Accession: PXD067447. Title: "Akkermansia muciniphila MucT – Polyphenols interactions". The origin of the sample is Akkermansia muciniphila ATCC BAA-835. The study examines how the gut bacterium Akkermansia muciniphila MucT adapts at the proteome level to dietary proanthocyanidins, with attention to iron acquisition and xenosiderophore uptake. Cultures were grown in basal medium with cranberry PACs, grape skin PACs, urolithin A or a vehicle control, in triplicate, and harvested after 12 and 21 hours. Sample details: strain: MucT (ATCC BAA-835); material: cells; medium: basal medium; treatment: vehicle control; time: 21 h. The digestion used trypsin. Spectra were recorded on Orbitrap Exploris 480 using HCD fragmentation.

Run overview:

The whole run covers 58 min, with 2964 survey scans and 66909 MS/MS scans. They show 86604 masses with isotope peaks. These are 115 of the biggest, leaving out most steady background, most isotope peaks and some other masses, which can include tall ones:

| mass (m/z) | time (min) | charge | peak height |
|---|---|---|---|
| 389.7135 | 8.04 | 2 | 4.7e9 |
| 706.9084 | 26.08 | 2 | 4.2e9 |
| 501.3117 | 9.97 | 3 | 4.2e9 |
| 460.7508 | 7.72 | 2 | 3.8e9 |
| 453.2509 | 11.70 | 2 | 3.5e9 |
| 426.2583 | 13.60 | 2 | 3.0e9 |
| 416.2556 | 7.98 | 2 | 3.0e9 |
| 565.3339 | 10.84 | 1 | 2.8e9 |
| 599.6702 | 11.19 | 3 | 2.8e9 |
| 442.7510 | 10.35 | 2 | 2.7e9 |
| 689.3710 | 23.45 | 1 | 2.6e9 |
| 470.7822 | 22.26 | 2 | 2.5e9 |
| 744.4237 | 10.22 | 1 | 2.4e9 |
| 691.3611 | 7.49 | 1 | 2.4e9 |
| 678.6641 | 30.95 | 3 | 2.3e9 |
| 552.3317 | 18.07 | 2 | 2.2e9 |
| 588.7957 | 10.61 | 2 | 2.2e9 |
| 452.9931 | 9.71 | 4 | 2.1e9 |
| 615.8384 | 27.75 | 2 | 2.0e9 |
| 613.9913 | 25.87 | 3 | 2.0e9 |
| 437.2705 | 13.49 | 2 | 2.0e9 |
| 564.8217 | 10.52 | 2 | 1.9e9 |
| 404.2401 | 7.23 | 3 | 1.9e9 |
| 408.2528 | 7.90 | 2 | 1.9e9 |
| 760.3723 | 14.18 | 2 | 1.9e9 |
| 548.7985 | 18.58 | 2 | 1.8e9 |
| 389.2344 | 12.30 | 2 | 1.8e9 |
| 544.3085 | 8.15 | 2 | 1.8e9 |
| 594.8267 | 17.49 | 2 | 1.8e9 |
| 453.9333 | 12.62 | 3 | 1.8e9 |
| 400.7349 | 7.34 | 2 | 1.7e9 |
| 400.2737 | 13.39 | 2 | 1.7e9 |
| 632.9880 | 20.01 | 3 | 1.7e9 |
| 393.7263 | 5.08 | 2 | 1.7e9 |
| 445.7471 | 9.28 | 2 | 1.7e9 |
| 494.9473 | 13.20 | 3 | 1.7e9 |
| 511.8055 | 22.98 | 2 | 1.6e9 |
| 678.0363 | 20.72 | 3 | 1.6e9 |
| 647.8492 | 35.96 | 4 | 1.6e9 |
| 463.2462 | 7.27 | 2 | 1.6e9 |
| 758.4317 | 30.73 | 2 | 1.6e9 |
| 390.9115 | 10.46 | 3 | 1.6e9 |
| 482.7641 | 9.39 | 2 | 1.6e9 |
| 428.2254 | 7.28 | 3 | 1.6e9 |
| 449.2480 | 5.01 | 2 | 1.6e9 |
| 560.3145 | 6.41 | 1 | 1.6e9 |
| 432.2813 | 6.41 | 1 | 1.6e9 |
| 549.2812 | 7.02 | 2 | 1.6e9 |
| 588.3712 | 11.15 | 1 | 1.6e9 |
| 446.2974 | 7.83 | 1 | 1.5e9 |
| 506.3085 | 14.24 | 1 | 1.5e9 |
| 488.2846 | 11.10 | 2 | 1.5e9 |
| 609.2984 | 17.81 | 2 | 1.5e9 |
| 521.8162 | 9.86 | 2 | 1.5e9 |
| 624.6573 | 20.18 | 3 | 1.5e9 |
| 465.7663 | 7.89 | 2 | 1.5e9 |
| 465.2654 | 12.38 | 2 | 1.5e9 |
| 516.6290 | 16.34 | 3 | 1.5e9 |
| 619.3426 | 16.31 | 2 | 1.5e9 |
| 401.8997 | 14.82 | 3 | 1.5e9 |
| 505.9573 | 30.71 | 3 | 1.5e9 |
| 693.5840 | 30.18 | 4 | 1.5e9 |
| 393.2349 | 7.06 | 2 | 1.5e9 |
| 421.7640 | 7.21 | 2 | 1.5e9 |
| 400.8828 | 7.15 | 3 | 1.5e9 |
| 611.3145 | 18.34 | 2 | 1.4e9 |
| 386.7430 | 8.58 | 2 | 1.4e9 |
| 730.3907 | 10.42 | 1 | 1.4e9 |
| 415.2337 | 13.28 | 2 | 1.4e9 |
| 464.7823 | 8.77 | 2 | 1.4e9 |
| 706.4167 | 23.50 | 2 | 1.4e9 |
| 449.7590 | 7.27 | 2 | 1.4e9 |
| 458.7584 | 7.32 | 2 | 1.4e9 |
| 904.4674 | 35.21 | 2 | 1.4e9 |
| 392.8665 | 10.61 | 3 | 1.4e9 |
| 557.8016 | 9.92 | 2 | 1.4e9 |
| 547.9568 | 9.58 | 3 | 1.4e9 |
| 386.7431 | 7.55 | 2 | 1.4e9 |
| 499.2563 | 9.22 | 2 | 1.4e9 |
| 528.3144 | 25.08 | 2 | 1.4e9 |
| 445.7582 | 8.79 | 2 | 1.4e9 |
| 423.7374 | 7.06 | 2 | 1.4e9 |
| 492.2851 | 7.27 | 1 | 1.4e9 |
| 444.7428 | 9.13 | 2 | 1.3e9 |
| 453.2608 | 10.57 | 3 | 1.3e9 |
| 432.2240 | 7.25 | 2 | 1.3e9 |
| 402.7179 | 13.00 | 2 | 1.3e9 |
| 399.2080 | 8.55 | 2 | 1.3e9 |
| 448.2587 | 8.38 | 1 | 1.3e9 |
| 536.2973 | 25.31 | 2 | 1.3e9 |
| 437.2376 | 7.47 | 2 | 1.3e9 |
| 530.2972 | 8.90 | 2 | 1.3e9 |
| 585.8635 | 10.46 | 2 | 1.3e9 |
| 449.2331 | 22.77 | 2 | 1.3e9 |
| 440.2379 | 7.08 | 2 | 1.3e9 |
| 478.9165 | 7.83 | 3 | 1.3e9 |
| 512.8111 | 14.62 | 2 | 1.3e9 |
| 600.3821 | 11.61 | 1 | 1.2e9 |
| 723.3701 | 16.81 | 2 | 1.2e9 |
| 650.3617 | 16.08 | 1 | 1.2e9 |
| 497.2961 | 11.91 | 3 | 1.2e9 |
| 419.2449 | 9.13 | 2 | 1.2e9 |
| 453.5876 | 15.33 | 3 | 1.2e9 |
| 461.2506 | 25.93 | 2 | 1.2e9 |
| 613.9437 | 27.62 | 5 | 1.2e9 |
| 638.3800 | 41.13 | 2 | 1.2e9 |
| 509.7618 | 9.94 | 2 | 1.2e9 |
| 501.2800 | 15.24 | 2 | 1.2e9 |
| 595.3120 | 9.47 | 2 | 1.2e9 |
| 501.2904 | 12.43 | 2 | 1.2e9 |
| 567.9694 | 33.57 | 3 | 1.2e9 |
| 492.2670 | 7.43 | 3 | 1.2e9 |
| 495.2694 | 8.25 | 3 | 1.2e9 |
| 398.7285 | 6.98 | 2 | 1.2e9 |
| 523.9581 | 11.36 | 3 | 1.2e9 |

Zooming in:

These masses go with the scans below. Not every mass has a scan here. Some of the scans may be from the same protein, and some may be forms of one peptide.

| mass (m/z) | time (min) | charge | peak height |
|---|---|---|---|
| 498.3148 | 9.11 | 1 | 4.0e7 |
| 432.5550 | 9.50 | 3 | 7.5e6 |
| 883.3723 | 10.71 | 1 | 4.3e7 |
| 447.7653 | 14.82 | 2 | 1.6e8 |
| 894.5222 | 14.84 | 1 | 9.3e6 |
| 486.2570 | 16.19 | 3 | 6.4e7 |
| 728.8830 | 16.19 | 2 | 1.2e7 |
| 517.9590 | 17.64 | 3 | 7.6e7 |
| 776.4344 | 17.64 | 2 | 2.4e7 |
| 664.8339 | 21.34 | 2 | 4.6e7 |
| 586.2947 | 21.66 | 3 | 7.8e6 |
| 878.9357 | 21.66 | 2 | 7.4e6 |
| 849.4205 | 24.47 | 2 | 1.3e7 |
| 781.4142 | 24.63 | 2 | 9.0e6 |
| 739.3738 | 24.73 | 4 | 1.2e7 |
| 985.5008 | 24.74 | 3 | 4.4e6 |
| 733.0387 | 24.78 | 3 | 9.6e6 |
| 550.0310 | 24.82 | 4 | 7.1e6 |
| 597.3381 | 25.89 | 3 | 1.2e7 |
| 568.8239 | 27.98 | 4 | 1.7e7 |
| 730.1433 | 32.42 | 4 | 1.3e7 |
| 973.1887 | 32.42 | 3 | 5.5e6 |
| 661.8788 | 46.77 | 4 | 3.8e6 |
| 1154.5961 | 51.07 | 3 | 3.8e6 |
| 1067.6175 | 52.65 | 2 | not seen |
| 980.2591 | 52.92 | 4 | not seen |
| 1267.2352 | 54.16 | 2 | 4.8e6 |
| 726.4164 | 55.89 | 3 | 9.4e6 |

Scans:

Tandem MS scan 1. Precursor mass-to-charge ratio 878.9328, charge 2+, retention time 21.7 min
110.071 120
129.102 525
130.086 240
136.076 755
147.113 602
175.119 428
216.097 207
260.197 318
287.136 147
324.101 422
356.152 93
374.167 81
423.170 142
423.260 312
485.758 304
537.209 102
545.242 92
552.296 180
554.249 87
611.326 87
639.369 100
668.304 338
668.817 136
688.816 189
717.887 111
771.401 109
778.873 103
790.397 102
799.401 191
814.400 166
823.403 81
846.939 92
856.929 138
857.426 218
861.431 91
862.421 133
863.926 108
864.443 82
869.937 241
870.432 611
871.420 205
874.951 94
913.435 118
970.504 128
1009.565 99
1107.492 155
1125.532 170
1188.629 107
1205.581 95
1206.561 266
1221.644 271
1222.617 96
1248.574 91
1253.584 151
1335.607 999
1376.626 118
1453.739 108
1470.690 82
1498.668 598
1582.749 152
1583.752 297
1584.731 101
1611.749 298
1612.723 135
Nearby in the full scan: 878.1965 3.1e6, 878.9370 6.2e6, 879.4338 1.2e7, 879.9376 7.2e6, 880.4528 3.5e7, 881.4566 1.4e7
Ions assigned:
1335.607: b12-NH3
136.076: imm(Y)
870.432: precursor-NH3++
175.119: y1
485.758: y7++
869.937: precursor-H2O++
216.097: b2
1125.532: y9-NH3
814.400: y6
1582.749: b14
1253.584: y10-NH3
287.136: b3
970.504: y7
771.401: y13++
1205.581: b11
356.152: b4-H2O
545.242: b10-NH3++
374.167: b4
Proposed peptide: SQASIQGDRYVFTER - confident
Source protein: DNA topoisomerase (ATP-hydrolyzing) (Amuc_1286, B2URM6)

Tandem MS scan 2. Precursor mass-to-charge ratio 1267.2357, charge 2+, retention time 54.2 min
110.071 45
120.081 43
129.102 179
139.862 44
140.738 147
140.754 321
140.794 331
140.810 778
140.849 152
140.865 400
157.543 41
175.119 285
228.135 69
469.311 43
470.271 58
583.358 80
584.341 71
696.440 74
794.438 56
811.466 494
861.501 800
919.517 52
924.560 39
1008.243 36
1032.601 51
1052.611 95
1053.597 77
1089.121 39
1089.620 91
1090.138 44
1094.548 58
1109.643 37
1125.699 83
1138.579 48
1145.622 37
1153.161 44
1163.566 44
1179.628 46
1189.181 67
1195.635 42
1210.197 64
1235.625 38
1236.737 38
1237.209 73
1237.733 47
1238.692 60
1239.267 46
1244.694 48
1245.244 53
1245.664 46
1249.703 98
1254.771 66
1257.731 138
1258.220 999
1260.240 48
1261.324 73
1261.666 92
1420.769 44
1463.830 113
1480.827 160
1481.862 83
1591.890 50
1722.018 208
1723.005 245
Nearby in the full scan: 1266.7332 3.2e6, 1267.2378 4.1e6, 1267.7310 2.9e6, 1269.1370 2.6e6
Ions assigned:
1258.220: precursor-NH3++
861.501: y15++
811.466: b7
175.119: y1
1722.018: y15
1480.827: y13
1257.731: precursor-H2O++
1463.830: y13-NH3
1052.611: b9
1261.666: b11-NH3
1089.620: y19++ iso1
1125.699: y10
583.358: b5
696.440: b6
228.135: b2
1254.771: y11
470.271: b4
794.438: b7-NH3
1591.890: b14
1237.733: y11-NH3
1153.161: y20++
469.311: internal IKNL
924.560: b8
1089.121: y19++
1236.737: y11-H2O
Proposed peptide: NIKNLLDLQPEEAIAAILRLER selected as M+1 - confident
Source protein: DNA topoisomerase (ATP-hydrolyzing) (Amuc_1286, B2URM6)

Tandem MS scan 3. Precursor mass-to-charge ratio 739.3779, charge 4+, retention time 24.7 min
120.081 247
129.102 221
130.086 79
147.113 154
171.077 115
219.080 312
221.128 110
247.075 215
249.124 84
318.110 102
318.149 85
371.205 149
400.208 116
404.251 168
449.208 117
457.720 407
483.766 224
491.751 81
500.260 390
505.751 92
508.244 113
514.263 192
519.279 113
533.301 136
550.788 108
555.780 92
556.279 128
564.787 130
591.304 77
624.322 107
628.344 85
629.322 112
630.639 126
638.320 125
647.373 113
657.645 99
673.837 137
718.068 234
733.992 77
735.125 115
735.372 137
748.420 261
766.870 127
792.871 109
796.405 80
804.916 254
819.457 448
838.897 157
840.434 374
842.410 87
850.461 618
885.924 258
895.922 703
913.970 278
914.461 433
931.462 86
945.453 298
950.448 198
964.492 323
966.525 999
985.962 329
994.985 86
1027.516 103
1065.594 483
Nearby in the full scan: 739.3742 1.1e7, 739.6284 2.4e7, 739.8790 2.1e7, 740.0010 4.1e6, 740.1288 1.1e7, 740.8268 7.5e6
Ions assigned:
966.525: y9
895.922: b17++
1065.594: y10
819.457: y8
457.720: b8++
840.434: y17++
964.492: y19++
945.453: b18++
913.970: y18++
748.420: y7
804.916: y16++
120.081: b2-NH3++
483.766: y9++
129.102: y1-H2O
514.263: b9++
404.251: y4
838.897: b16++
147.113: y1
371.205: b3
673.837: b12++
735.372: precursor-NH3++++ iso1
533.301: y10++
564.787: b10++
766.870: b14++
630.639: b18+++
638.320: b11++
449.208: b8-NH3++
400.208: b7++
735.125: precursor-NH3++++
519.279: y5
647.373: y6
221.128: internal TF-CO
1027.516: b9
555.780: b10-H2O++
505.751: b9-NH3++
994.985: b19++
628.344: b5
249.124: internal TF
796.405: y16-NH3++
130.086: y1-NH3
Proposed peptide: RVDEKGNDITFAEGSGNVVFATKDGTVK - confident
Source protein: DNA topoisomerase (ATP-hydrolyzing) (Amuc_1286, B2URM6)

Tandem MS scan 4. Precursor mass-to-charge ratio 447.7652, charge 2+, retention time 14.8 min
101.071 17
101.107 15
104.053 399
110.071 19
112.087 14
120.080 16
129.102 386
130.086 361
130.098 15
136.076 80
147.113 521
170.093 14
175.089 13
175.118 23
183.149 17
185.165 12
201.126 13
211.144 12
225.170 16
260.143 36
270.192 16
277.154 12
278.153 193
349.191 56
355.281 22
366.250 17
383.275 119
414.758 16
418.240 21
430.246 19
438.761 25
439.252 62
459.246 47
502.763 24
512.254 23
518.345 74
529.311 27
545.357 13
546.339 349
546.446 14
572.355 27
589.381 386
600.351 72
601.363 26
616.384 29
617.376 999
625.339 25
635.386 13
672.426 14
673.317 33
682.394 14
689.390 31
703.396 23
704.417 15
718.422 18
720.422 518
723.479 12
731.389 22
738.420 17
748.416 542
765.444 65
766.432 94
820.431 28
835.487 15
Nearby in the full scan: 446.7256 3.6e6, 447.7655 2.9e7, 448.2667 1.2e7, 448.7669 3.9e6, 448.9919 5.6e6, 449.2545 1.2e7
Ions assigned:
617.376: b5
748.416: b6
147.113: y1
720.422: a6
104.053: imm(M)
589.381: a5
129.102: y1-H2O
130.086: y1-NH3
546.339: b4
278.153: y2
383.275: b3
136.076: imm(Y)
518.345: a4
600.351: b5-NH3
439.252: precursor-NH3++
349.191: y3
260.143: y2-H2O
529.311: b4-NH3
625.339: y5
438.761: precursor-H2O++
512.254: y4
731.389: b6-NH3
355.281: a3
738.420: y6
366.250: b3-NH3
270.192: b2
101.107: imm(K)
112.087: imm(R-NH3)
277.154: internal LY
Proposed peptide: RILYAMK - confident
Source protein: DNA topoisomerase (ATP-hydrolyzing) (Amuc_1286, B2URM6)

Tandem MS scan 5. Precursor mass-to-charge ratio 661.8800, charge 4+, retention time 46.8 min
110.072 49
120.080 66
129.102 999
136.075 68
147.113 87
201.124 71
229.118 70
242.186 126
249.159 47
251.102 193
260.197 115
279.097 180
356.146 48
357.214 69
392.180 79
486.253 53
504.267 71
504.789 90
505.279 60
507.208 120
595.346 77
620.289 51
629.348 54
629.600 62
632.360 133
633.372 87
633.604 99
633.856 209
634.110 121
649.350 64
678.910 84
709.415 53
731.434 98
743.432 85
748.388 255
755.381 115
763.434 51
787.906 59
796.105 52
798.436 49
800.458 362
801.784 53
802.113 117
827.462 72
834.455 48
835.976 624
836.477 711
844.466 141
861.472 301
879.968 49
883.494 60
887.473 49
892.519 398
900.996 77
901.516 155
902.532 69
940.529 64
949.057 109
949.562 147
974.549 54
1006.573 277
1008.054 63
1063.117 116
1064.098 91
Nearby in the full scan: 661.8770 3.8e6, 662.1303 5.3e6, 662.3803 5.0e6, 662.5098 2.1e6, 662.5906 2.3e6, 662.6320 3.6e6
Ions assigned:
129.102: y1-H2O
836.477: y15++ iso1
835.976: y15++
892.519: y16++
800.458: y14++
861.472: b7
1006.573: y18++
748.388: b6
633.856: y22++++ iso1
251.102: internal DY-CO
279.097: internal DY
949.562: y17++ iso1
844.466: y22+++
632.360: y5
242.186: b2
634.110: y22++++ iso2
507.208: internal DYLD
802.113: y21+++ iso1
1063.117: y19++
260.197: y2
949.057: y17++
633.604: y22++++
731.434: y6
147.113: y1
743.432: y13++
678.910: y12++
392.180: internal DYL
595.346: y16+++
900.996: b16++
827.462: y15-NH3++
504.267: y4
201.124: internal LD-CO
229.118: internal LD
357.214: b3
136.075: imm(Y)
974.549: b8
801.784: y21+++
486.253: y4-H2O
763.434: y20+++
Proposed peptide: IKDYLDILANESRVLGIVKDELK - confident
Source protein: DNA topoisomerase (ATP-hydrolyzing) (Amuc_1286, B2URM6)

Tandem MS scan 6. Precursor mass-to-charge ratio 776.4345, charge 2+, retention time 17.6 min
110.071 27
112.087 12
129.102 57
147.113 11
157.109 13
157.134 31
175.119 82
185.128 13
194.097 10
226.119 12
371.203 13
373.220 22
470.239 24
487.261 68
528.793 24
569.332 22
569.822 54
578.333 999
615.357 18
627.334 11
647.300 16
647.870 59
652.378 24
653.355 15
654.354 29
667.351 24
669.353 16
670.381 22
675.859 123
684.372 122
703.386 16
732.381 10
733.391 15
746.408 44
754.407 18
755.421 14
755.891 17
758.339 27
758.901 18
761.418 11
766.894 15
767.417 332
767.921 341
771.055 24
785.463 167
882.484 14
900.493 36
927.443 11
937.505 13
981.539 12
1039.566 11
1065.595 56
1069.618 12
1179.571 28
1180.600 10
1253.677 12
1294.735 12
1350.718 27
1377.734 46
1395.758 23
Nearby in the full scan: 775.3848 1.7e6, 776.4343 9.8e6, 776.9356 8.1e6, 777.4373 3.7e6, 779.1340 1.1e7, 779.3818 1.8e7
Ions assigned:
578.333: y10++
767.921: precursor-NH3++
785.463: y7
675.859: y12-NH3++
684.372: y12++
175.119: y1
487.261: y4
1065.595: b10
569.822: y10-NH3++
1377.734: b13
900.493: y8
157.134: a2
1350.718: y12-NH3
652.378: b6
528.793: y9++
470.239: y4-NH3
569.332: y10-H2O++
615.357: y5
882.484: y8-H2O
371.203: internal DVR
185.128: b2
937.505: b9
157.109: y1-H2O
112.087: imm(R-NH3)
1039.566: y9-NH3
627.334: y11-NH3++
Proposed peptide: ALPDVRDGLKPSQR - confident
Source protein: DNA topoisomerase (ATP-hydrolyzing) (Amuc_1286, B2URM6)

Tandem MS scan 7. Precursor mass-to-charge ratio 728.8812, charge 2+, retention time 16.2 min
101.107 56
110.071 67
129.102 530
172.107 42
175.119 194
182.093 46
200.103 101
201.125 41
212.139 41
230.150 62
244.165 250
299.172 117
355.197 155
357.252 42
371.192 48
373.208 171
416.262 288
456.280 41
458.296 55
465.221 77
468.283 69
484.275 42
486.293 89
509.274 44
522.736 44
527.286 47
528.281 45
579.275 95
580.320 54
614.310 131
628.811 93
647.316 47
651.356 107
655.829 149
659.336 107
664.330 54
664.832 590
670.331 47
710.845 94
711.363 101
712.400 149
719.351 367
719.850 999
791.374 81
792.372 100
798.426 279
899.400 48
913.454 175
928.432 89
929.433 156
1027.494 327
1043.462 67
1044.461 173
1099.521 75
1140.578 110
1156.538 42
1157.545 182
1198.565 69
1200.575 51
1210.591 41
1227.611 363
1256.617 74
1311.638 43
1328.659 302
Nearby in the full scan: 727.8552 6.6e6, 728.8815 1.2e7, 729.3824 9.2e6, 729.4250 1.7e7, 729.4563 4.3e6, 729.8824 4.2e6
Ions assigned:
664.832: y11++
129.102: y1-H2O
1227.611: y10
1027.494: y8
1328.659: y11
798.426: y6
913.454: y7
655.829: b11++
614.310: y10++
299.172: b3-H2O
1140.578: y9
659.336: b6
651.356: y5
230.150: b2
101.107: a1
580.320: y4
647.316: b11-NH3++
527.286: b5-NH3
1311.638: y11-NH3
1210.591: y10-NH3
212.139: b2-H2O
Proposed peptide: KTSLNDFANYRK - confident
Source protein: DNA topoisomerase (ATP-hydrolyzing) (Amuc_1286, B2URM6)

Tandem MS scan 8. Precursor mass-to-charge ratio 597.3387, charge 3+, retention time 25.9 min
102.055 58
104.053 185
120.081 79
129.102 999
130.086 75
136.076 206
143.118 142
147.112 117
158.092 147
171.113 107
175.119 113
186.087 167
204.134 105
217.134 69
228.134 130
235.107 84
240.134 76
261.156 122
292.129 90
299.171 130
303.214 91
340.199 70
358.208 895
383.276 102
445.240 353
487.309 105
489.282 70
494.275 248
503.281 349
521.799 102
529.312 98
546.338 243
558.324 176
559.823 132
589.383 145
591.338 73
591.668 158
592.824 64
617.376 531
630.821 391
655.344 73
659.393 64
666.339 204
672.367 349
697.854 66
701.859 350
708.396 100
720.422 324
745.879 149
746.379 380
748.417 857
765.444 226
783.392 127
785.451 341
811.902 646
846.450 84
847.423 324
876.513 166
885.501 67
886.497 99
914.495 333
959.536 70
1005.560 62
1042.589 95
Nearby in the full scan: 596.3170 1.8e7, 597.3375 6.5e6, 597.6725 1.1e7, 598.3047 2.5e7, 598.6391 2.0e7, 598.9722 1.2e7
Compared with scan 4, the neutral mass is about 895.48 Da heavier. Recurring here: that scan's b3, b4, b5, b6 and y1.
Ions assigned:
129.102: y1-H2O
358.208: y4
748.417: b6
617.376: b5
445.240: y5
672.367: y7
503.281: b8++
785.451: y8
914.495: y9
720.422: a6
494.275: b8-H2O++
546.338: b4
136.076: imm(Y)
104.053: imm(M)
558.324: y6
876.513: b7
591.668: precursor-NH3+++
589.383: a5
559.823: b9++
228.134: internal LN
261.156: y3
147.112: y1
204.134: y2
521.799: y10++
383.276: b3
708.396: b12-NH3++
529.312: b4-NH3
1042.589: y10
235.107: internal YA
130.086: y1-NH3
591.338: precursor-H2O+++
655.344: y7-NH3
340.199: y4-H2O
1005.560: b8
102.055: imm(E)
Proposed peptide: RILYAMKELNLSPGGK - confident
Source protein: DNA topoisomerase (ATP-hydrolyzing) (Amuc_1286, B2URM6)

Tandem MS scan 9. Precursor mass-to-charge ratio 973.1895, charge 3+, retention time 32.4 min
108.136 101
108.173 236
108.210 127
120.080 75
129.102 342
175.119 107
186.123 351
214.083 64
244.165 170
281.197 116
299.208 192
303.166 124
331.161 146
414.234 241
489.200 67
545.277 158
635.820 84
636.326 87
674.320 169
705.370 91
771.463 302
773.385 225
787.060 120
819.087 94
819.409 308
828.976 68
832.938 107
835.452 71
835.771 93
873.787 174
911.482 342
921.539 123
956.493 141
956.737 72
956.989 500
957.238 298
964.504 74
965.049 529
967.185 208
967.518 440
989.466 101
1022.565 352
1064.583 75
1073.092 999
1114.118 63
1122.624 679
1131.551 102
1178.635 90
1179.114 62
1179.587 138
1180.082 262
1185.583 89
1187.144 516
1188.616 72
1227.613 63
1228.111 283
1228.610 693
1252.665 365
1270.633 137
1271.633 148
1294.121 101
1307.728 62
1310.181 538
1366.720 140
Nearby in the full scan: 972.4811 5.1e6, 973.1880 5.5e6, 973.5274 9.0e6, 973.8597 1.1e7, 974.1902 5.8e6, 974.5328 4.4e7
Ions assigned:
1073.092: y19++
1122.624: y20++
1310.181: y23++
965.049: y17++
1187.144: y21++
967.518: precursor-NH3+++
1252.665: y22++
1022.565: y18++
186.123: b2
911.482: y24+++
771.463: y13++
414.234: b4
773.385: b7
967.185: precursor-H2O+++
299.208: b3
873.787: y23+++
674.320: b6
545.277: b5
1366.720: y24++
921.539: y16++
281.197: b3-H2O
175.119: y1
989.466: b9
705.370: y6
1178.635: y21-NH3++
1064.583: y19-NH3++
828.976: y14++
489.200: internal IDME
1114.118: y20-NH3++
Proposed peptide: GKIDMEVTDSGKDLLIIREVPYGVNR - confident
Source protein: DNA topoisomerase (ATP-hydrolyzing) (Amuc_1286, B2URM6)

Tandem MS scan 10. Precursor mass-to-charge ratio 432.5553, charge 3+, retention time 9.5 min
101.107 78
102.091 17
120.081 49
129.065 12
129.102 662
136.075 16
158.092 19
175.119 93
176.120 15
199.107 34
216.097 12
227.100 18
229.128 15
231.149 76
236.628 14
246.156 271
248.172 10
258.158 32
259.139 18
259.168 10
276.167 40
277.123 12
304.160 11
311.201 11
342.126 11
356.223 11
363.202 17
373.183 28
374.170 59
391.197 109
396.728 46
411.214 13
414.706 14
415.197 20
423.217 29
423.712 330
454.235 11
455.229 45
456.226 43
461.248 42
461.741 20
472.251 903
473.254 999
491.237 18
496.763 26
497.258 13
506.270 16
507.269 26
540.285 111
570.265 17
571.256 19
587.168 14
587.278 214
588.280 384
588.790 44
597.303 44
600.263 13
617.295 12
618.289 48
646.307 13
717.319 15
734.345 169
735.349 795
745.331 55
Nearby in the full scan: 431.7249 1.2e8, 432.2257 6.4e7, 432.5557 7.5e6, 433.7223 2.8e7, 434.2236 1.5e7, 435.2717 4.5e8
Ions assigned:
246.156: y2
540.285: y9++
175.119: y1
374.170: b4
396.728: y6++
597.303: y10++
588.790: y10-NH3++
461.248: y7++
496.763: y8++
158.092: y1-NH3
136.075: imm(Y)
229.128: y2-NH3
176.120: y1 iso1
216.097: b2
Proposed peptide: TNSAEYRVQAR selected as M+1 - fairly confident
Source protein: DNA topoisomerase (ATP-hydrolyzing) (Amuc_1286, B2URM6)

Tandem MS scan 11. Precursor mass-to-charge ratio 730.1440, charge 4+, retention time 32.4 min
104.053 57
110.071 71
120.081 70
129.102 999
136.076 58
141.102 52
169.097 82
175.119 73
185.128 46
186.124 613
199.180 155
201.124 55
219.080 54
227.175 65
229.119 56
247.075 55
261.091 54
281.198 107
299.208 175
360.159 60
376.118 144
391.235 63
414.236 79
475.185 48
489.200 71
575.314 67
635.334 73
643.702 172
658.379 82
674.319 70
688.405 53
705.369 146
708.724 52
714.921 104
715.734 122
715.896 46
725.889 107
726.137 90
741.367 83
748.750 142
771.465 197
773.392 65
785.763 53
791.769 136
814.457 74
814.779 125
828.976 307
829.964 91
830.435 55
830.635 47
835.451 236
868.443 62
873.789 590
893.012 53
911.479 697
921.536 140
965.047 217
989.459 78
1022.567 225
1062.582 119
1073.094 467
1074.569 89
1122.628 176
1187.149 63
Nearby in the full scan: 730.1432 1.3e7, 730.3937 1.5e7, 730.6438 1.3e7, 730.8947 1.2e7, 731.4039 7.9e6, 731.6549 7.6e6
Same neutral mass as scan 9, in a different charge state and at about the same time. The peaks in common include scan 9's y16++, y17++, y18++, y19++, y20++, y21++, y23+++ and y24+++.
Ions assigned:
911.479: y24+++
186.124: b2
873.789: y23+++
1073.094: y19++
828.976: y14++
835.451: y22+++
1022.567: y18++
965.047: y17++
771.465: y13++
1122.628: y20++
299.208: b3
643.702: y17+++
199.180: internal LL-CO
705.369: y6
376.118: internal DME
748.750: y20+++
921.536: y16++
791.769: y21+++
715.734: y19+++
281.198: b3-H2O
725.889: precursor-NH3++++
714.921: y12++
726.137: precursor-NH3++++ iso1
169.097: b2-NH3
658.379: y11++
414.236: b4
989.459: b9
175.119: y1
489.200: internal IDME
674.319: b6
773.392: b7
227.175: internal LL
1187.149: y21++
360.159: internal IDM
136.076: imm(Y)
104.053: imm(M)
229.119: internal ID
247.075: internal DM
201.124: internal VT
219.080: internal DM-CO
261.091: internal ME
141.102: b3-H2O++
475.185: internal DMEV
Proposed peptide: GKIDMEVTDSGKDLLIIREVPYGVNR - confident
Source protein: DNA topoisomerase (ATP-hydrolyzing) (Amuc_1286, B2URM6)

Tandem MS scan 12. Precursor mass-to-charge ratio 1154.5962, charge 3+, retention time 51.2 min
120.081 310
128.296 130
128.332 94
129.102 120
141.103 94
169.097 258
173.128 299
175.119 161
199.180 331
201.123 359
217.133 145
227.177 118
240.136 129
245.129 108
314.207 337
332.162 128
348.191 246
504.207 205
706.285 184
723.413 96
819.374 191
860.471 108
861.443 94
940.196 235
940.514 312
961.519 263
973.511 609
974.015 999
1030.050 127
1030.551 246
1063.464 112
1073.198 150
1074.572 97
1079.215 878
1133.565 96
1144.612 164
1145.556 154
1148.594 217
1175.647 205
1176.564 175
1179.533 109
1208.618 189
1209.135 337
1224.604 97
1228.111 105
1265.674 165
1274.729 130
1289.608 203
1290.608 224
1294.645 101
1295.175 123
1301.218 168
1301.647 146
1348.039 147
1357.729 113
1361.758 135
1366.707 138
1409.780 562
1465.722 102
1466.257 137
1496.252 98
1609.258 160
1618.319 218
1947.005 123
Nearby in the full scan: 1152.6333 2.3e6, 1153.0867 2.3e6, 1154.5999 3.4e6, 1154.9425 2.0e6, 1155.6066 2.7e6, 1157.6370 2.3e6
Ions assigned:
974.015: y17++
1079.215: y29+++
1209.135: y21++
314.207: internal IVT
199.180: a2
120.081: imm(F)
961.519: y8
1030.551: y18++
1290.608: b12 iso1
1618.319: y29++
1148.594: precursor-H2O+++
504.207: internal PFSGD
1175.647: y10
1289.608: b12
1265.674: y22++
1144.612: y20++
175.119: y1
1366.707: y24++
1274.729: y11
332.162: internal PFS
1947.005: y17
227.177: b2
860.471: y7
1496.252: y27++
723.413: y6
Proposed peptide: IIPFSGDMAIEDLIPN(+0.98)DTMIVTITHSGYIKR - fairly confident
Source protein: DNA topoisomerase (ATP-hydrolyzing) (Amuc_1286, B2URM6)

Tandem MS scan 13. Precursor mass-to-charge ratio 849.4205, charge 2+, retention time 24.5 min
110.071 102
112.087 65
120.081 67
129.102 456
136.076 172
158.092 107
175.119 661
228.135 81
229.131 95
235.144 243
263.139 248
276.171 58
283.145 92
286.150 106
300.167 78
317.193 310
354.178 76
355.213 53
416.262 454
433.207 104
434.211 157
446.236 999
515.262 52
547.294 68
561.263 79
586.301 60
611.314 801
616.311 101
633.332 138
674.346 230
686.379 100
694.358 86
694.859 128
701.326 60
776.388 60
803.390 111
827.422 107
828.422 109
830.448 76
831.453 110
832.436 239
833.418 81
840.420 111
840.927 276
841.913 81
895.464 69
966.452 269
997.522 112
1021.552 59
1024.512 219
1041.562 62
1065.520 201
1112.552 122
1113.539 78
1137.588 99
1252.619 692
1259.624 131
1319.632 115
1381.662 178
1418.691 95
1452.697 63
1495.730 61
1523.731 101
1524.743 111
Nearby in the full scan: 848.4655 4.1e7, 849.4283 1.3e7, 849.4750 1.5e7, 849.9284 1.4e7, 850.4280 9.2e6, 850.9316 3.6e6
Ions assigned:
446.236: y4
611.314: y10++
1252.619: b10
175.119: y1
317.193: y3
966.452: y8
263.139: b2
235.144: a2
674.346: y6
1024.512: b8
1065.520: y9
1381.662: b11
136.076: imm(Y)
633.332: b5
1319.632: y11-NH3
840.420: precursor-H2O++
1524.743: b13 iso1
803.390: y7
158.092: y1-NH3
1523.731: b13
616.311: b5-NH3
1137.588: b9
1418.691: y12-NH3
229.131: y2-NH3
561.263: y5
300.167: y3-NH3
895.464: b7
112.087: imm(R-NH3)
1452.697: b12
Proposed peptide: VYVDRVYEIDEAAR - fairly confident
Source protein: DNA topoisomerase (ATP-hydrolyzing) (Amuc_1286, B2URM6)

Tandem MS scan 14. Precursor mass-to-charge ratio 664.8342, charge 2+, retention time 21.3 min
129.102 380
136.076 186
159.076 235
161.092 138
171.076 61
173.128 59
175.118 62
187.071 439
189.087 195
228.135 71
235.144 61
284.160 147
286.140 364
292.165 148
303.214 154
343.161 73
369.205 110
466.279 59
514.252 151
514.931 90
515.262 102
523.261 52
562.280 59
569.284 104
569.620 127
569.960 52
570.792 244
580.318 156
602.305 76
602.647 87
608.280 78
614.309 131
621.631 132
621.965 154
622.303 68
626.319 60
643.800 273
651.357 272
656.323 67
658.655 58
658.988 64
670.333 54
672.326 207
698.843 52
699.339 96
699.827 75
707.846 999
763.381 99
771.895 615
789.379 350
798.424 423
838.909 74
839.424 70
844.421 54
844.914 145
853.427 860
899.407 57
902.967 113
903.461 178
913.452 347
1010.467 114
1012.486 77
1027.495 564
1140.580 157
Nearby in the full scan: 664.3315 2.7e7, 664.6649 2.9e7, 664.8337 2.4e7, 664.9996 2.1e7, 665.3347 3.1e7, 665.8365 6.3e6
Relative to scan 7, the neutral mass is about 128.09 Da lighter. Recurring here: that scan's y4, y5, y6, y7, y8, y9 and y10++.
Ions assigned:
1027.495: y8
798.424: y6
129.102: y1-H2O
913.452: y7
651.357: y5
570.792: y9++
189.087: b2
136.076: imm(Y)
1140.580: y9
580.318: y4
303.214: y2
514.252: y8++
284.160: b3-H2O
161.092: a2
614.309: y10++
1010.467: y8-NH3
343.161: internal LND
656.323: precursor-NH3++
171.076: b2-H2O
562.280: y9-NH3++
466.279: y3
Proposed peptide: TSLNDFANYRK - confident
Source protein: DNA topoisomerase (ATP-hydrolyzing) (Amuc_1286, B2URM6)

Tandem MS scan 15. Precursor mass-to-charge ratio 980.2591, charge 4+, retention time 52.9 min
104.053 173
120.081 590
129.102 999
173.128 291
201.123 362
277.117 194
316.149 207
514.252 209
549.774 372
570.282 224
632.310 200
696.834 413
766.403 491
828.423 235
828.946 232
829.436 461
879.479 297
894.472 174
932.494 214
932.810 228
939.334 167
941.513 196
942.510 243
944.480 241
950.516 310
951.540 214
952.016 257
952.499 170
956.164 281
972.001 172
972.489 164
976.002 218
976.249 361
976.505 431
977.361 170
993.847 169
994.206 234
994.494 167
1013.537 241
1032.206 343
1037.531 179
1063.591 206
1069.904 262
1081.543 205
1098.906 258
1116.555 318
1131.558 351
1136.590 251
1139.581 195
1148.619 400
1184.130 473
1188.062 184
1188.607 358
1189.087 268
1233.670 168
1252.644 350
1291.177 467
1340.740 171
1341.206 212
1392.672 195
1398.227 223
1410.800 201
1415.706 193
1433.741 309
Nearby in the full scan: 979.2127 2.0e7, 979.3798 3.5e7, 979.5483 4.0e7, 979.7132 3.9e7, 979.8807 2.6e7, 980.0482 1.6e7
Ions assigned:
129.102: y1-H2O
120.081: imm(F)
766.403: y6
976.505: precursor-NH3++++ iso2
976.249: precursor-NH3++++ iso1
1131.558: y20++
1252.644: b11
950.516: y8
879.479: y7
828.946: b14++
570.282: b10++
976.002: precursor-NH3++++
932.494: y8-H2O
1063.591: y9
1139.581: b10
1415.706: b12
1037.531: y18++
104.053: imm(M)
972.001: y17++
994.494: b9-NH3
Proposed peptide: DARPQVVMNQLYKLTSMETSFAVNMLAIHDNRPK - fairly confident
Source protein: DNA topoisomerase (ATP-hydrolyzing) (Amuc_1286, B2URM6)

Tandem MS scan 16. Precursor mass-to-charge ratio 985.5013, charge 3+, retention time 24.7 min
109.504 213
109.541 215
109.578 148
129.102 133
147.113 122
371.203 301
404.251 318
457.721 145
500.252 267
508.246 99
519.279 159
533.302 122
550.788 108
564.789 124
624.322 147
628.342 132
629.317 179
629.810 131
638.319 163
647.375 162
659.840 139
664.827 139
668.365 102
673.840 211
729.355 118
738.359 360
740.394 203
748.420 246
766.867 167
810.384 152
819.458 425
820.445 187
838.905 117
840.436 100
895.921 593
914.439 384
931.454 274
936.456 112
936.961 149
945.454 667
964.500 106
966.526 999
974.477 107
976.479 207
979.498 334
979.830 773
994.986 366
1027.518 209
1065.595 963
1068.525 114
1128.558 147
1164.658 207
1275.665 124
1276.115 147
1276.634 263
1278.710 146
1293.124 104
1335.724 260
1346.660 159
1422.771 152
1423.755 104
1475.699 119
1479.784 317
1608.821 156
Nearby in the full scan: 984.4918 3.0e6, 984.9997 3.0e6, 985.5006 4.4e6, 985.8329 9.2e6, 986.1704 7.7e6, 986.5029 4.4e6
Same neutral mass as scan 3, at another charge and at about the same time. Shared peaks include scan 3's y6, y7, y8, y9, y10, y10++, y17++ and y19++.
Ions assigned:
966.526: y9
1065.595: y10
979.830: precursor-NH3+++
945.454: b18++
895.921: b17++
819.458: y8
914.439: b8
994.986: b19++
738.359: b13++
979.498: precursor-H2O+++
404.251: y4
1479.784: y15
371.203: b3
500.252: b4
1335.724: y13
748.420: y7
673.840: b12++
1027.518: b9
1164.658: y11
740.394: y15++
629.317: b11-H2O++
766.867: b14++
638.319: b11++
647.375: y6
1346.660: b12
519.279: y5
1608.821: y16
1422.771: y14
810.384: b15++
936.961: b18-H2O++ iso1
1128.558: b10
1276.115: b24++
1278.710: y12
457.721: b8++
664.827: b12-H2O++
129.102: y1-H2O
628.342: b5
629.810: b11-NH3++
564.789: b10++
533.302: y10++
147.113: y1
1475.699: b13
729.355: b13-H2O++
838.905: b16++
1068.525: b20++
936.456: b18-H2O++
964.500: y19++
668.365: y13++
840.436: y17++
Proposed peptide: RVDEKGNDITFAEGSGNVVFATKDGTVK - confident
Source protein: DNA topoisomerase (ATP-hydrolyzing) (Amuc_1286, B2URM6)

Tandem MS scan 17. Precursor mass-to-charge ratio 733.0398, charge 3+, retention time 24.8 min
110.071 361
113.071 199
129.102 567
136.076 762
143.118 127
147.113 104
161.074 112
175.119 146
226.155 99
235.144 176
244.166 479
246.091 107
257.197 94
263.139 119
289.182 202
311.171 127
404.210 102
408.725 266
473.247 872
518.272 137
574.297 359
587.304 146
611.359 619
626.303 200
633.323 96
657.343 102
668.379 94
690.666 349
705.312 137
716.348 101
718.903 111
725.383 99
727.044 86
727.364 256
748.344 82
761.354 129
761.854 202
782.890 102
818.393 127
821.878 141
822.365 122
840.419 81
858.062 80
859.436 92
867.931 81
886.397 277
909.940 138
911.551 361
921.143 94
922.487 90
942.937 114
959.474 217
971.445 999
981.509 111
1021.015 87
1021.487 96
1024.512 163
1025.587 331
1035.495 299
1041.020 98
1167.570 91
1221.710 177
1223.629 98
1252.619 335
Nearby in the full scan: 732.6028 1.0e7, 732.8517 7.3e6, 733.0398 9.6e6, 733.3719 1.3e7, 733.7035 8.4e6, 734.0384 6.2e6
Relative to scan 13, this peptide measures about 499.27 Da heavier. The peaks in common include scan 13's b2, b8, b10 and y1.
Ions assigned:
473.247: y9++
136.076: imm(Y)
1252.619: b10
408.725: y8++
727.364: precursor-NH3+++
959.474: y17-NH3++
235.144: a2
1024.512: b8
587.304: y11++
175.119: y1
909.940: y16-NH3++
518.272: y5
263.139: b2
657.343: y6-NH3
782.890: y14++
840.419: b14++
Proposed peptide: VYVDRVYEIDEAARSAQGR - fairly confident
Source protein: DNA topoisomerase (ATP-hydrolyzing) (Amuc_1286, B2URM6)
Apparently also in the isolation window: MNPVNPLRPGFPK, charge 2, m/z 733.90; its peaks: y1 147.113, y2 244.166, b2 246.091, y8 911.551, b8 922.487, y9 1025.587, y11 1221.710, b11 1223.629

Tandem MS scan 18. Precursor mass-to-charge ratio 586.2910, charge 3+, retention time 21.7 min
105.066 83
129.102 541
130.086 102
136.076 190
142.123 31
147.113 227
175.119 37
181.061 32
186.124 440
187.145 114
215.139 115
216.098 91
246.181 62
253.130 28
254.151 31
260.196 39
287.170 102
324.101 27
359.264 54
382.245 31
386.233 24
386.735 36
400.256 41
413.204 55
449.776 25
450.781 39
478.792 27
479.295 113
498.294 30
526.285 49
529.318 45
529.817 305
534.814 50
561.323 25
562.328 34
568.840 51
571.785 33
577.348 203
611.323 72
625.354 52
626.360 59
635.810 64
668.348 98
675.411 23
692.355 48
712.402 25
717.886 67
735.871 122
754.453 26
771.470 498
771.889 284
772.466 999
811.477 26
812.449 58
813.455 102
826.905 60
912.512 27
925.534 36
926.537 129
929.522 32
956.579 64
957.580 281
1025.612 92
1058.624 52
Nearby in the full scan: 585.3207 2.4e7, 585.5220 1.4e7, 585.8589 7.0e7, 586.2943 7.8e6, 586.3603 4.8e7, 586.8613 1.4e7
Ions assigned:
136.076: imm(Y)
735.871: y12++
216.098: b2
635.810: y10++
826.905: y14-NH3++
692.355: y11++
175.119: y1
571.785: y9++
Proposed peptide: SQASIQGDRYVFTER - fairly confident
Source protein: DNA topoisomerase (ATP-hydrolyzing) (Amuc_1286, B2URM6)
Apparently also in the isolation window: LTGKPLSDLVK, charge 2, m/z 585.86; its peaks: y1 147.113, b2 215.139, y2 246.181, y3 359.264, b4 400.256, y5 561.323, b8 812.449, b9 925.534, y9 956.579

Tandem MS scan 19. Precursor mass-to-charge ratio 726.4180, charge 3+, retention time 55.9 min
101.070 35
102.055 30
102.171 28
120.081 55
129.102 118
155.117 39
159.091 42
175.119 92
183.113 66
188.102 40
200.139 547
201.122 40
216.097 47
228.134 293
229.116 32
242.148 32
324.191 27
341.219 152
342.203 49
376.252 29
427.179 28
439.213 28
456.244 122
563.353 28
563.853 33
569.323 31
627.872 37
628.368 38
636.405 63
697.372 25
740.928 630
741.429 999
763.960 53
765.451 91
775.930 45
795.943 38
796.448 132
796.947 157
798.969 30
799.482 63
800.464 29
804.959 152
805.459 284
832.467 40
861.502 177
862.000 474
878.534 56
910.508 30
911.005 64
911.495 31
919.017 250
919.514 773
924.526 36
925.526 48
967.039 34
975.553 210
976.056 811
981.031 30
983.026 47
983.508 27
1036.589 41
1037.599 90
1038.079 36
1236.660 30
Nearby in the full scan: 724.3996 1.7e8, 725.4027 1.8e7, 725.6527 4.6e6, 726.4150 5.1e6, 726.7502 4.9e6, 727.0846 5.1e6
Ions assigned:
741.429: y13++ iso1
740.928: y13++
200.139: a2
228.134: b2
805.459: y14++ iso1
919.017: y16++
975.553: y17++
861.502: y15++
796.947: y14-NH3++ iso1
804.959: y14++
341.219: b3
796.448: y14-NH3++
456.244: b4
175.119: y1
911.005: y16-NH3++ iso1
342.203: internal LLD
795.943: y14-H2O++
628.368: y11++ iso1
627.872: y11++
101.070: imm(Q)
967.039: y17-NH3++
563.853: y10++ iso1
569.323: b5
1236.660: b11
102.055: imm(E)
910.508: y16-NH3++
439.213: b4-NH3
427.179: internal PEEA
563.353: y10++
324.191: b3-NH3
Proposed peptide: NLLDLQPEEAIAAILRLER - confident
Source protein: DNA topoisomerase (ATP-hydrolyzing) (Amuc_1286, B2URM6)

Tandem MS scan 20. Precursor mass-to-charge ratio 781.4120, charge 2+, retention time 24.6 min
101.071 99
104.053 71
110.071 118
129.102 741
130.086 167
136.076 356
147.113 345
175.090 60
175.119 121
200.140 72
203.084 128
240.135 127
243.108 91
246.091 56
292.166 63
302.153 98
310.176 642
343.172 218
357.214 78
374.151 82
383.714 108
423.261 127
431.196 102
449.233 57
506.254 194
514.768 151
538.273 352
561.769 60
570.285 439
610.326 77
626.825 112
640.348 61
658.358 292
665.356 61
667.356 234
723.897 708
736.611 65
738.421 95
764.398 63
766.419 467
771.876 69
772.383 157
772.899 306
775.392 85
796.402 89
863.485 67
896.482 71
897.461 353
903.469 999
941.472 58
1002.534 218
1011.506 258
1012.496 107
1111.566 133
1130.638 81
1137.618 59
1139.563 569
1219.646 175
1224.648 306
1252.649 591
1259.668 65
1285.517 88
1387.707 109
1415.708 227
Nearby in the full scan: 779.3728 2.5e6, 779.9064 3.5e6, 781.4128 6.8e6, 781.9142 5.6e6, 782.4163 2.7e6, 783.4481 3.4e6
Against scan 15, the neutral mass is about 2356.20 Da lighter. Shared peaks include scan 15's b10, b10++, b11 and b12.
Ions assigned:
129.102: y1-H2O
723.897: y12++
310.176: y2
1252.649: b11
1139.563: b10
766.419: b7
570.285: b10++
136.076: imm(Y)
897.461: b8
147.113: y1
772.899: precursor-NH3++
1224.648: a11
1011.506: b9
667.356: b6
1415.708: b12
343.172: b3
506.254: b9++
1219.646: y10
130.086: y1-NH3
1111.566: a10
423.261: y3
626.825: b11++
1387.707: a12
383.714: b7++
101.071: imm(Q)
738.421: a7
243.108: internal NQ
796.402: y6
374.151: internal MNQ
610.326: y10++
104.053: imm(M)
292.166: y2-H2O
665.356: y5
561.769: b10-NH3++
449.233: b8++
246.091: internal MN
Proposed peptide: DARPQVVMNQLYK - confident
Source protein: DNA topoisomerase (ATP-hydrolyzing) (Amuc_1286, B2URM6)

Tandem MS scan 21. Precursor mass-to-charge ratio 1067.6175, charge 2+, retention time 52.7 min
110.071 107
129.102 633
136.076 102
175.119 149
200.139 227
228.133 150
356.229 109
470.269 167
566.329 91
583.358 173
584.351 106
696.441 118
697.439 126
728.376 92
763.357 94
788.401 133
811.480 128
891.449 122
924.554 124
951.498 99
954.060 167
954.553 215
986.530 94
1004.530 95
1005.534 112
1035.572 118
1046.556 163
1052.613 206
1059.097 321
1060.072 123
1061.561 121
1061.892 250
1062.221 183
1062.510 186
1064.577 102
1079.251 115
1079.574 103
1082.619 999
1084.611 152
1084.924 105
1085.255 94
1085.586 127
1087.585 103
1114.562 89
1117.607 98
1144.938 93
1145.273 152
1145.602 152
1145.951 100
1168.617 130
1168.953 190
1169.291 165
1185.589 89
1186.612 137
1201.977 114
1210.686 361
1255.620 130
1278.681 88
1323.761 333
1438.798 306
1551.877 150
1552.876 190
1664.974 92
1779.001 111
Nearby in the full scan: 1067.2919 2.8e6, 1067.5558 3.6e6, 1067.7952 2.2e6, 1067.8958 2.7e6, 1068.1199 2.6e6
Ions assigned:
1082.619: y10
1210.686: y11
1323.761: y12
1059.097: precursor-NH3++
1438.798: y13
200.139: a2
954.553: y17++ iso1
1052.613: b9
1552.876: y14 iso1
583.358: b5
954.060: y17++
470.269: b4
1551.877: y14
228.133: b2
175.119: y1
811.480: b7
924.554: b8
696.441: b6
1035.572: b9-NH3
1779.001: y16
356.229: b3
1664.974: y15
566.329: b5-NH3
Proposed peptide: NIKNLLDLQPEEAIAAILR - confident
Source protein: DNA topoisomerase (ATP-hydrolyzing) (Amuc_1286, B2URM6)
Apparently also in the isolation window: RGQWTDQQLAAKAVELAESILKQSNAGMR, charge 3, m/z 1067.23; its peaks: y7 763.357, y8 891.449, y9 1004.530, b11 1255.620

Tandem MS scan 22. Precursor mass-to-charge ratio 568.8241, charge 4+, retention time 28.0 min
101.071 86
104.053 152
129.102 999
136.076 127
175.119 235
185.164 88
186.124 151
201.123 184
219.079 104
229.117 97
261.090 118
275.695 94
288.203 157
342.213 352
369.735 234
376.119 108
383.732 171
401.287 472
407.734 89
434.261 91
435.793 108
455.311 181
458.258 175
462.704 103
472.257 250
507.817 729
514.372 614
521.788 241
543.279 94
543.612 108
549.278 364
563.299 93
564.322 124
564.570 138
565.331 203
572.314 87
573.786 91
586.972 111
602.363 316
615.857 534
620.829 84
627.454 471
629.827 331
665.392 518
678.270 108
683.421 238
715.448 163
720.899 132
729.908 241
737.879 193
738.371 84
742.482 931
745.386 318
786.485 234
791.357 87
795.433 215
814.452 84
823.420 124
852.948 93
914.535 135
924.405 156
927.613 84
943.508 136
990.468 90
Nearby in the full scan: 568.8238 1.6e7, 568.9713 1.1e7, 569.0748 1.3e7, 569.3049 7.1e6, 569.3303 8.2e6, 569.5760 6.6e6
Ions assigned:
742.482: y6
507.817: y9++
514.372: y4
615.857: y11++
665.392: y12++
401.287: y3
627.454: y5
549.278: b15+++
342.213: b6++
629.827: b11++
472.257: b8++
521.788: b9++
729.908: y13++
683.421: b6
175.119: y1
795.433: y14++
565.331: y10++
201.123: internal VT
455.311: b4
288.203: y2
104.053: imm(M)
186.124: internal GK
564.570: precursor-NH3++++
943.508: b8
720.899: y13-H2O++
823.420: b15++
564.322: precursor-H2O++++
261.090: internal ME
586.972: b16+++
376.119: internal DME
435.793: y7++
229.117: internal ID
275.695: b5-H2O++
852.948: y15++
407.734: b7++
572.314: b10++
814.452: b7
620.829: b11-H2O++
Proposed peptide: IRGKIDMEVTDSGKDLLIIR - confident
Source protein: DNA topoisomerase (ATP-hydrolyzing) (Amuc_1286, B2URM6)
Apparently also in the isolation window: SKDMESIQAIADRIK, charge 3, m/z 568.97; its peaks: y5 602.363, y6 715.448, y7 786.485, b7 791.357

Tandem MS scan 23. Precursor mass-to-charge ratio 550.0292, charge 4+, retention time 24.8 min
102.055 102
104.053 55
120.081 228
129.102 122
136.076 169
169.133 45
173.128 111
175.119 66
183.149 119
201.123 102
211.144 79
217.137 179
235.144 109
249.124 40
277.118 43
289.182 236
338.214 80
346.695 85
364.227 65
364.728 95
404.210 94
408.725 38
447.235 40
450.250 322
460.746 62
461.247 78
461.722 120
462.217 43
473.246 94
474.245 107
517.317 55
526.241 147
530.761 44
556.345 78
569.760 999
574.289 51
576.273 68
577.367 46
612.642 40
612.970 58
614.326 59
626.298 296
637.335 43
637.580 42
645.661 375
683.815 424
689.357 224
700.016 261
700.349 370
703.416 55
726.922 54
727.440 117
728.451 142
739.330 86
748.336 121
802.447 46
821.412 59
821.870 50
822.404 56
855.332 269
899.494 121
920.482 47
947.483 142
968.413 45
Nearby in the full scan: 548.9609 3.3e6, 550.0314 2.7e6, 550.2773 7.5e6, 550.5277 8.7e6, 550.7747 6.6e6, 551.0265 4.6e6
The same neutral mass as scan 17, in a different charge state and at about the same time. The peaks in common include that scan's y1, y8++ and y9++.
Ions assigned:
645.661: y17+++
700.349: y18+++ iso1
700.016: y18+++
136.076: imm(Y)
235.144: a2
102.055: imm(E)
473.246: y9++
175.119: y1
612.970: y16+++ iso1
530.761: y10++
612.642: y16+++
408.725: y8++
Proposed peptide: VYVDRVYEIDEAARSAQGR - fairly confident
Source protein: DNA topoisomerase (ATP-hydrolyzing) (Amuc_1286, B2URM6)

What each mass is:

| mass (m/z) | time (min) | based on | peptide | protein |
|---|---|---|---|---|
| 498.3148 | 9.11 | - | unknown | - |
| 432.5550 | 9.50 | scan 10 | TNSAEYRVQAR selected as M+1 | DNA topoisomerase (ATP-hydrolyzing) (B2URM6) |
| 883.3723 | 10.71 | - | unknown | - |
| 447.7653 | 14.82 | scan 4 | RILYAMK | DNA topoisomerase (ATP-hydrolyzing) (B2URM6) |
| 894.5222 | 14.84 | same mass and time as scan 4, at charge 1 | RILYAMK | DNA topoisomerase (ATP-hydrolyzing) (B2URM6) |
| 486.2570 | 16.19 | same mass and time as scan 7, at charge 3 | KTSLNDFANYRK | DNA topoisomerase (ATP-hydrolyzing) (B2URM6) |
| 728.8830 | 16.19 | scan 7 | KTSLNDFANYRK | DNA topoisomerase (ATP-hydrolyzing) (B2URM6) |
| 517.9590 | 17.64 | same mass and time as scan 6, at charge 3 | ALPDVRDGLKPSQR | DNA topoisomerase (ATP-hydrolyzing) (B2URM6) |
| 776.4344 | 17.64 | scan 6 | ALPDVRDGLKPSQR | DNA topoisomerase (ATP-hydrolyzing) (B2URM6) |
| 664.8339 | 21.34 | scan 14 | TSLNDFANYRK | DNA topoisomerase (ATP-hydrolyzing) (B2URM6) |
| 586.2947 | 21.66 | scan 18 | SQASIQGDRYVFTER | DNA topoisomerase (ATP-hydrolyzing) (B2URM6) |
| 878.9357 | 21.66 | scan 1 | SQASIQGDRYVFTER | DNA topoisomerase (ATP-hydrolyzing) (B2URM6) |
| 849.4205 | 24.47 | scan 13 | VYVDRVYEIDEAAR | DNA topoisomerase (ATP-hydrolyzing) (B2URM6) |
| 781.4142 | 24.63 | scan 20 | DARPQVVMNQLYK | DNA topoisomerase (ATP-hydrolyzing) (B2URM6) |
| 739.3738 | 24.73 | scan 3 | RVDEKGNDITFAEGSGNVVFATKDGTVK | DNA topoisomerase (ATP-hydrolyzing) (B2URM6) |
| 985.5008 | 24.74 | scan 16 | RVDEKGNDITFAEGSGNVVFATKDGTVK | DNA topoisomerase (ATP-hydrolyzing) (B2URM6) |
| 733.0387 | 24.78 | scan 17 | VYVDRVYEIDEAARSAQGR | DNA topoisomerase (ATP-hydrolyzing) (B2URM6) |
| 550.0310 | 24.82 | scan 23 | VYVDRVYEIDEAARSAQGR | DNA topoisomerase (ATP-hydrolyzing) (B2URM6) |
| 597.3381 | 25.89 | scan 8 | RILYAMKELNLSPGGK | DNA topoisomerase (ATP-hydrolyzing) (B2URM6) |
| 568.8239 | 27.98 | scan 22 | IRGKIDMEVTDSGKDLLIIR | DNA topoisomerase (ATP-hydrolyzing) (B2URM6) |
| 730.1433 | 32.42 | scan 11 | GKIDMEVTDSGKDLLIIREVPYGVNR | DNA topoisomerase (ATP-hydrolyzing) (B2URM6) |
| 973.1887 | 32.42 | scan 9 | GKIDMEVTDSGKDLLIIREVPYGVNR | DNA topoisomerase (ATP-hydrolyzing) (B2URM6) |
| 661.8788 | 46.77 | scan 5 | IKDYLDILANESRVLGIVKDELK | DNA topoisomerase (ATP-hydrolyzing) (B2URM6) |
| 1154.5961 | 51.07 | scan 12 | IIPFSGDMAIEDLIPN(+0.98)DTMIVTITHSGYIKR | DNA topoisomerase (ATP-hydrolyzing) (B2URM6) |
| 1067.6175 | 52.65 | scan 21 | NIKNLLDLQPEEAIAAILR | DNA topoisomerase (ATP-hydrolyzing) (B2URM6) |
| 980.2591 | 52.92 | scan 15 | DARPQVVMNQLYKLTSMETSFAVNMLAIHDNRPK | DNA topoisomerase (ATP-hydrolyzing) (B2URM6) |
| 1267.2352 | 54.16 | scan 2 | NIKNLLDLQPEEAIAAILRLER selected as M+1 | DNA topoisomerase (ATP-hydrolyzing) (B2URM6) |
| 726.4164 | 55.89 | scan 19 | NLLDLQPEEAIAAILRLER | DNA topoisomerase (ATP-hydrolyzing) (B2URM6) |

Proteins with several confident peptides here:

- Scans 1, 2, 3, 4, 5, 6, 7, 8, 9, 10, 11, 12, 13, 14, 15, 16, 17, 18, 19, 20, 21, 22 and 23: 19 peptides of DNA topoisomerase (ATP-hydrolyzing) (Amuc_1286, B2URM6). These scans cover residues 31-60, 240-267, 306-339, 425-439, 471-493, 507-548 and 591-671 of its 873 residues.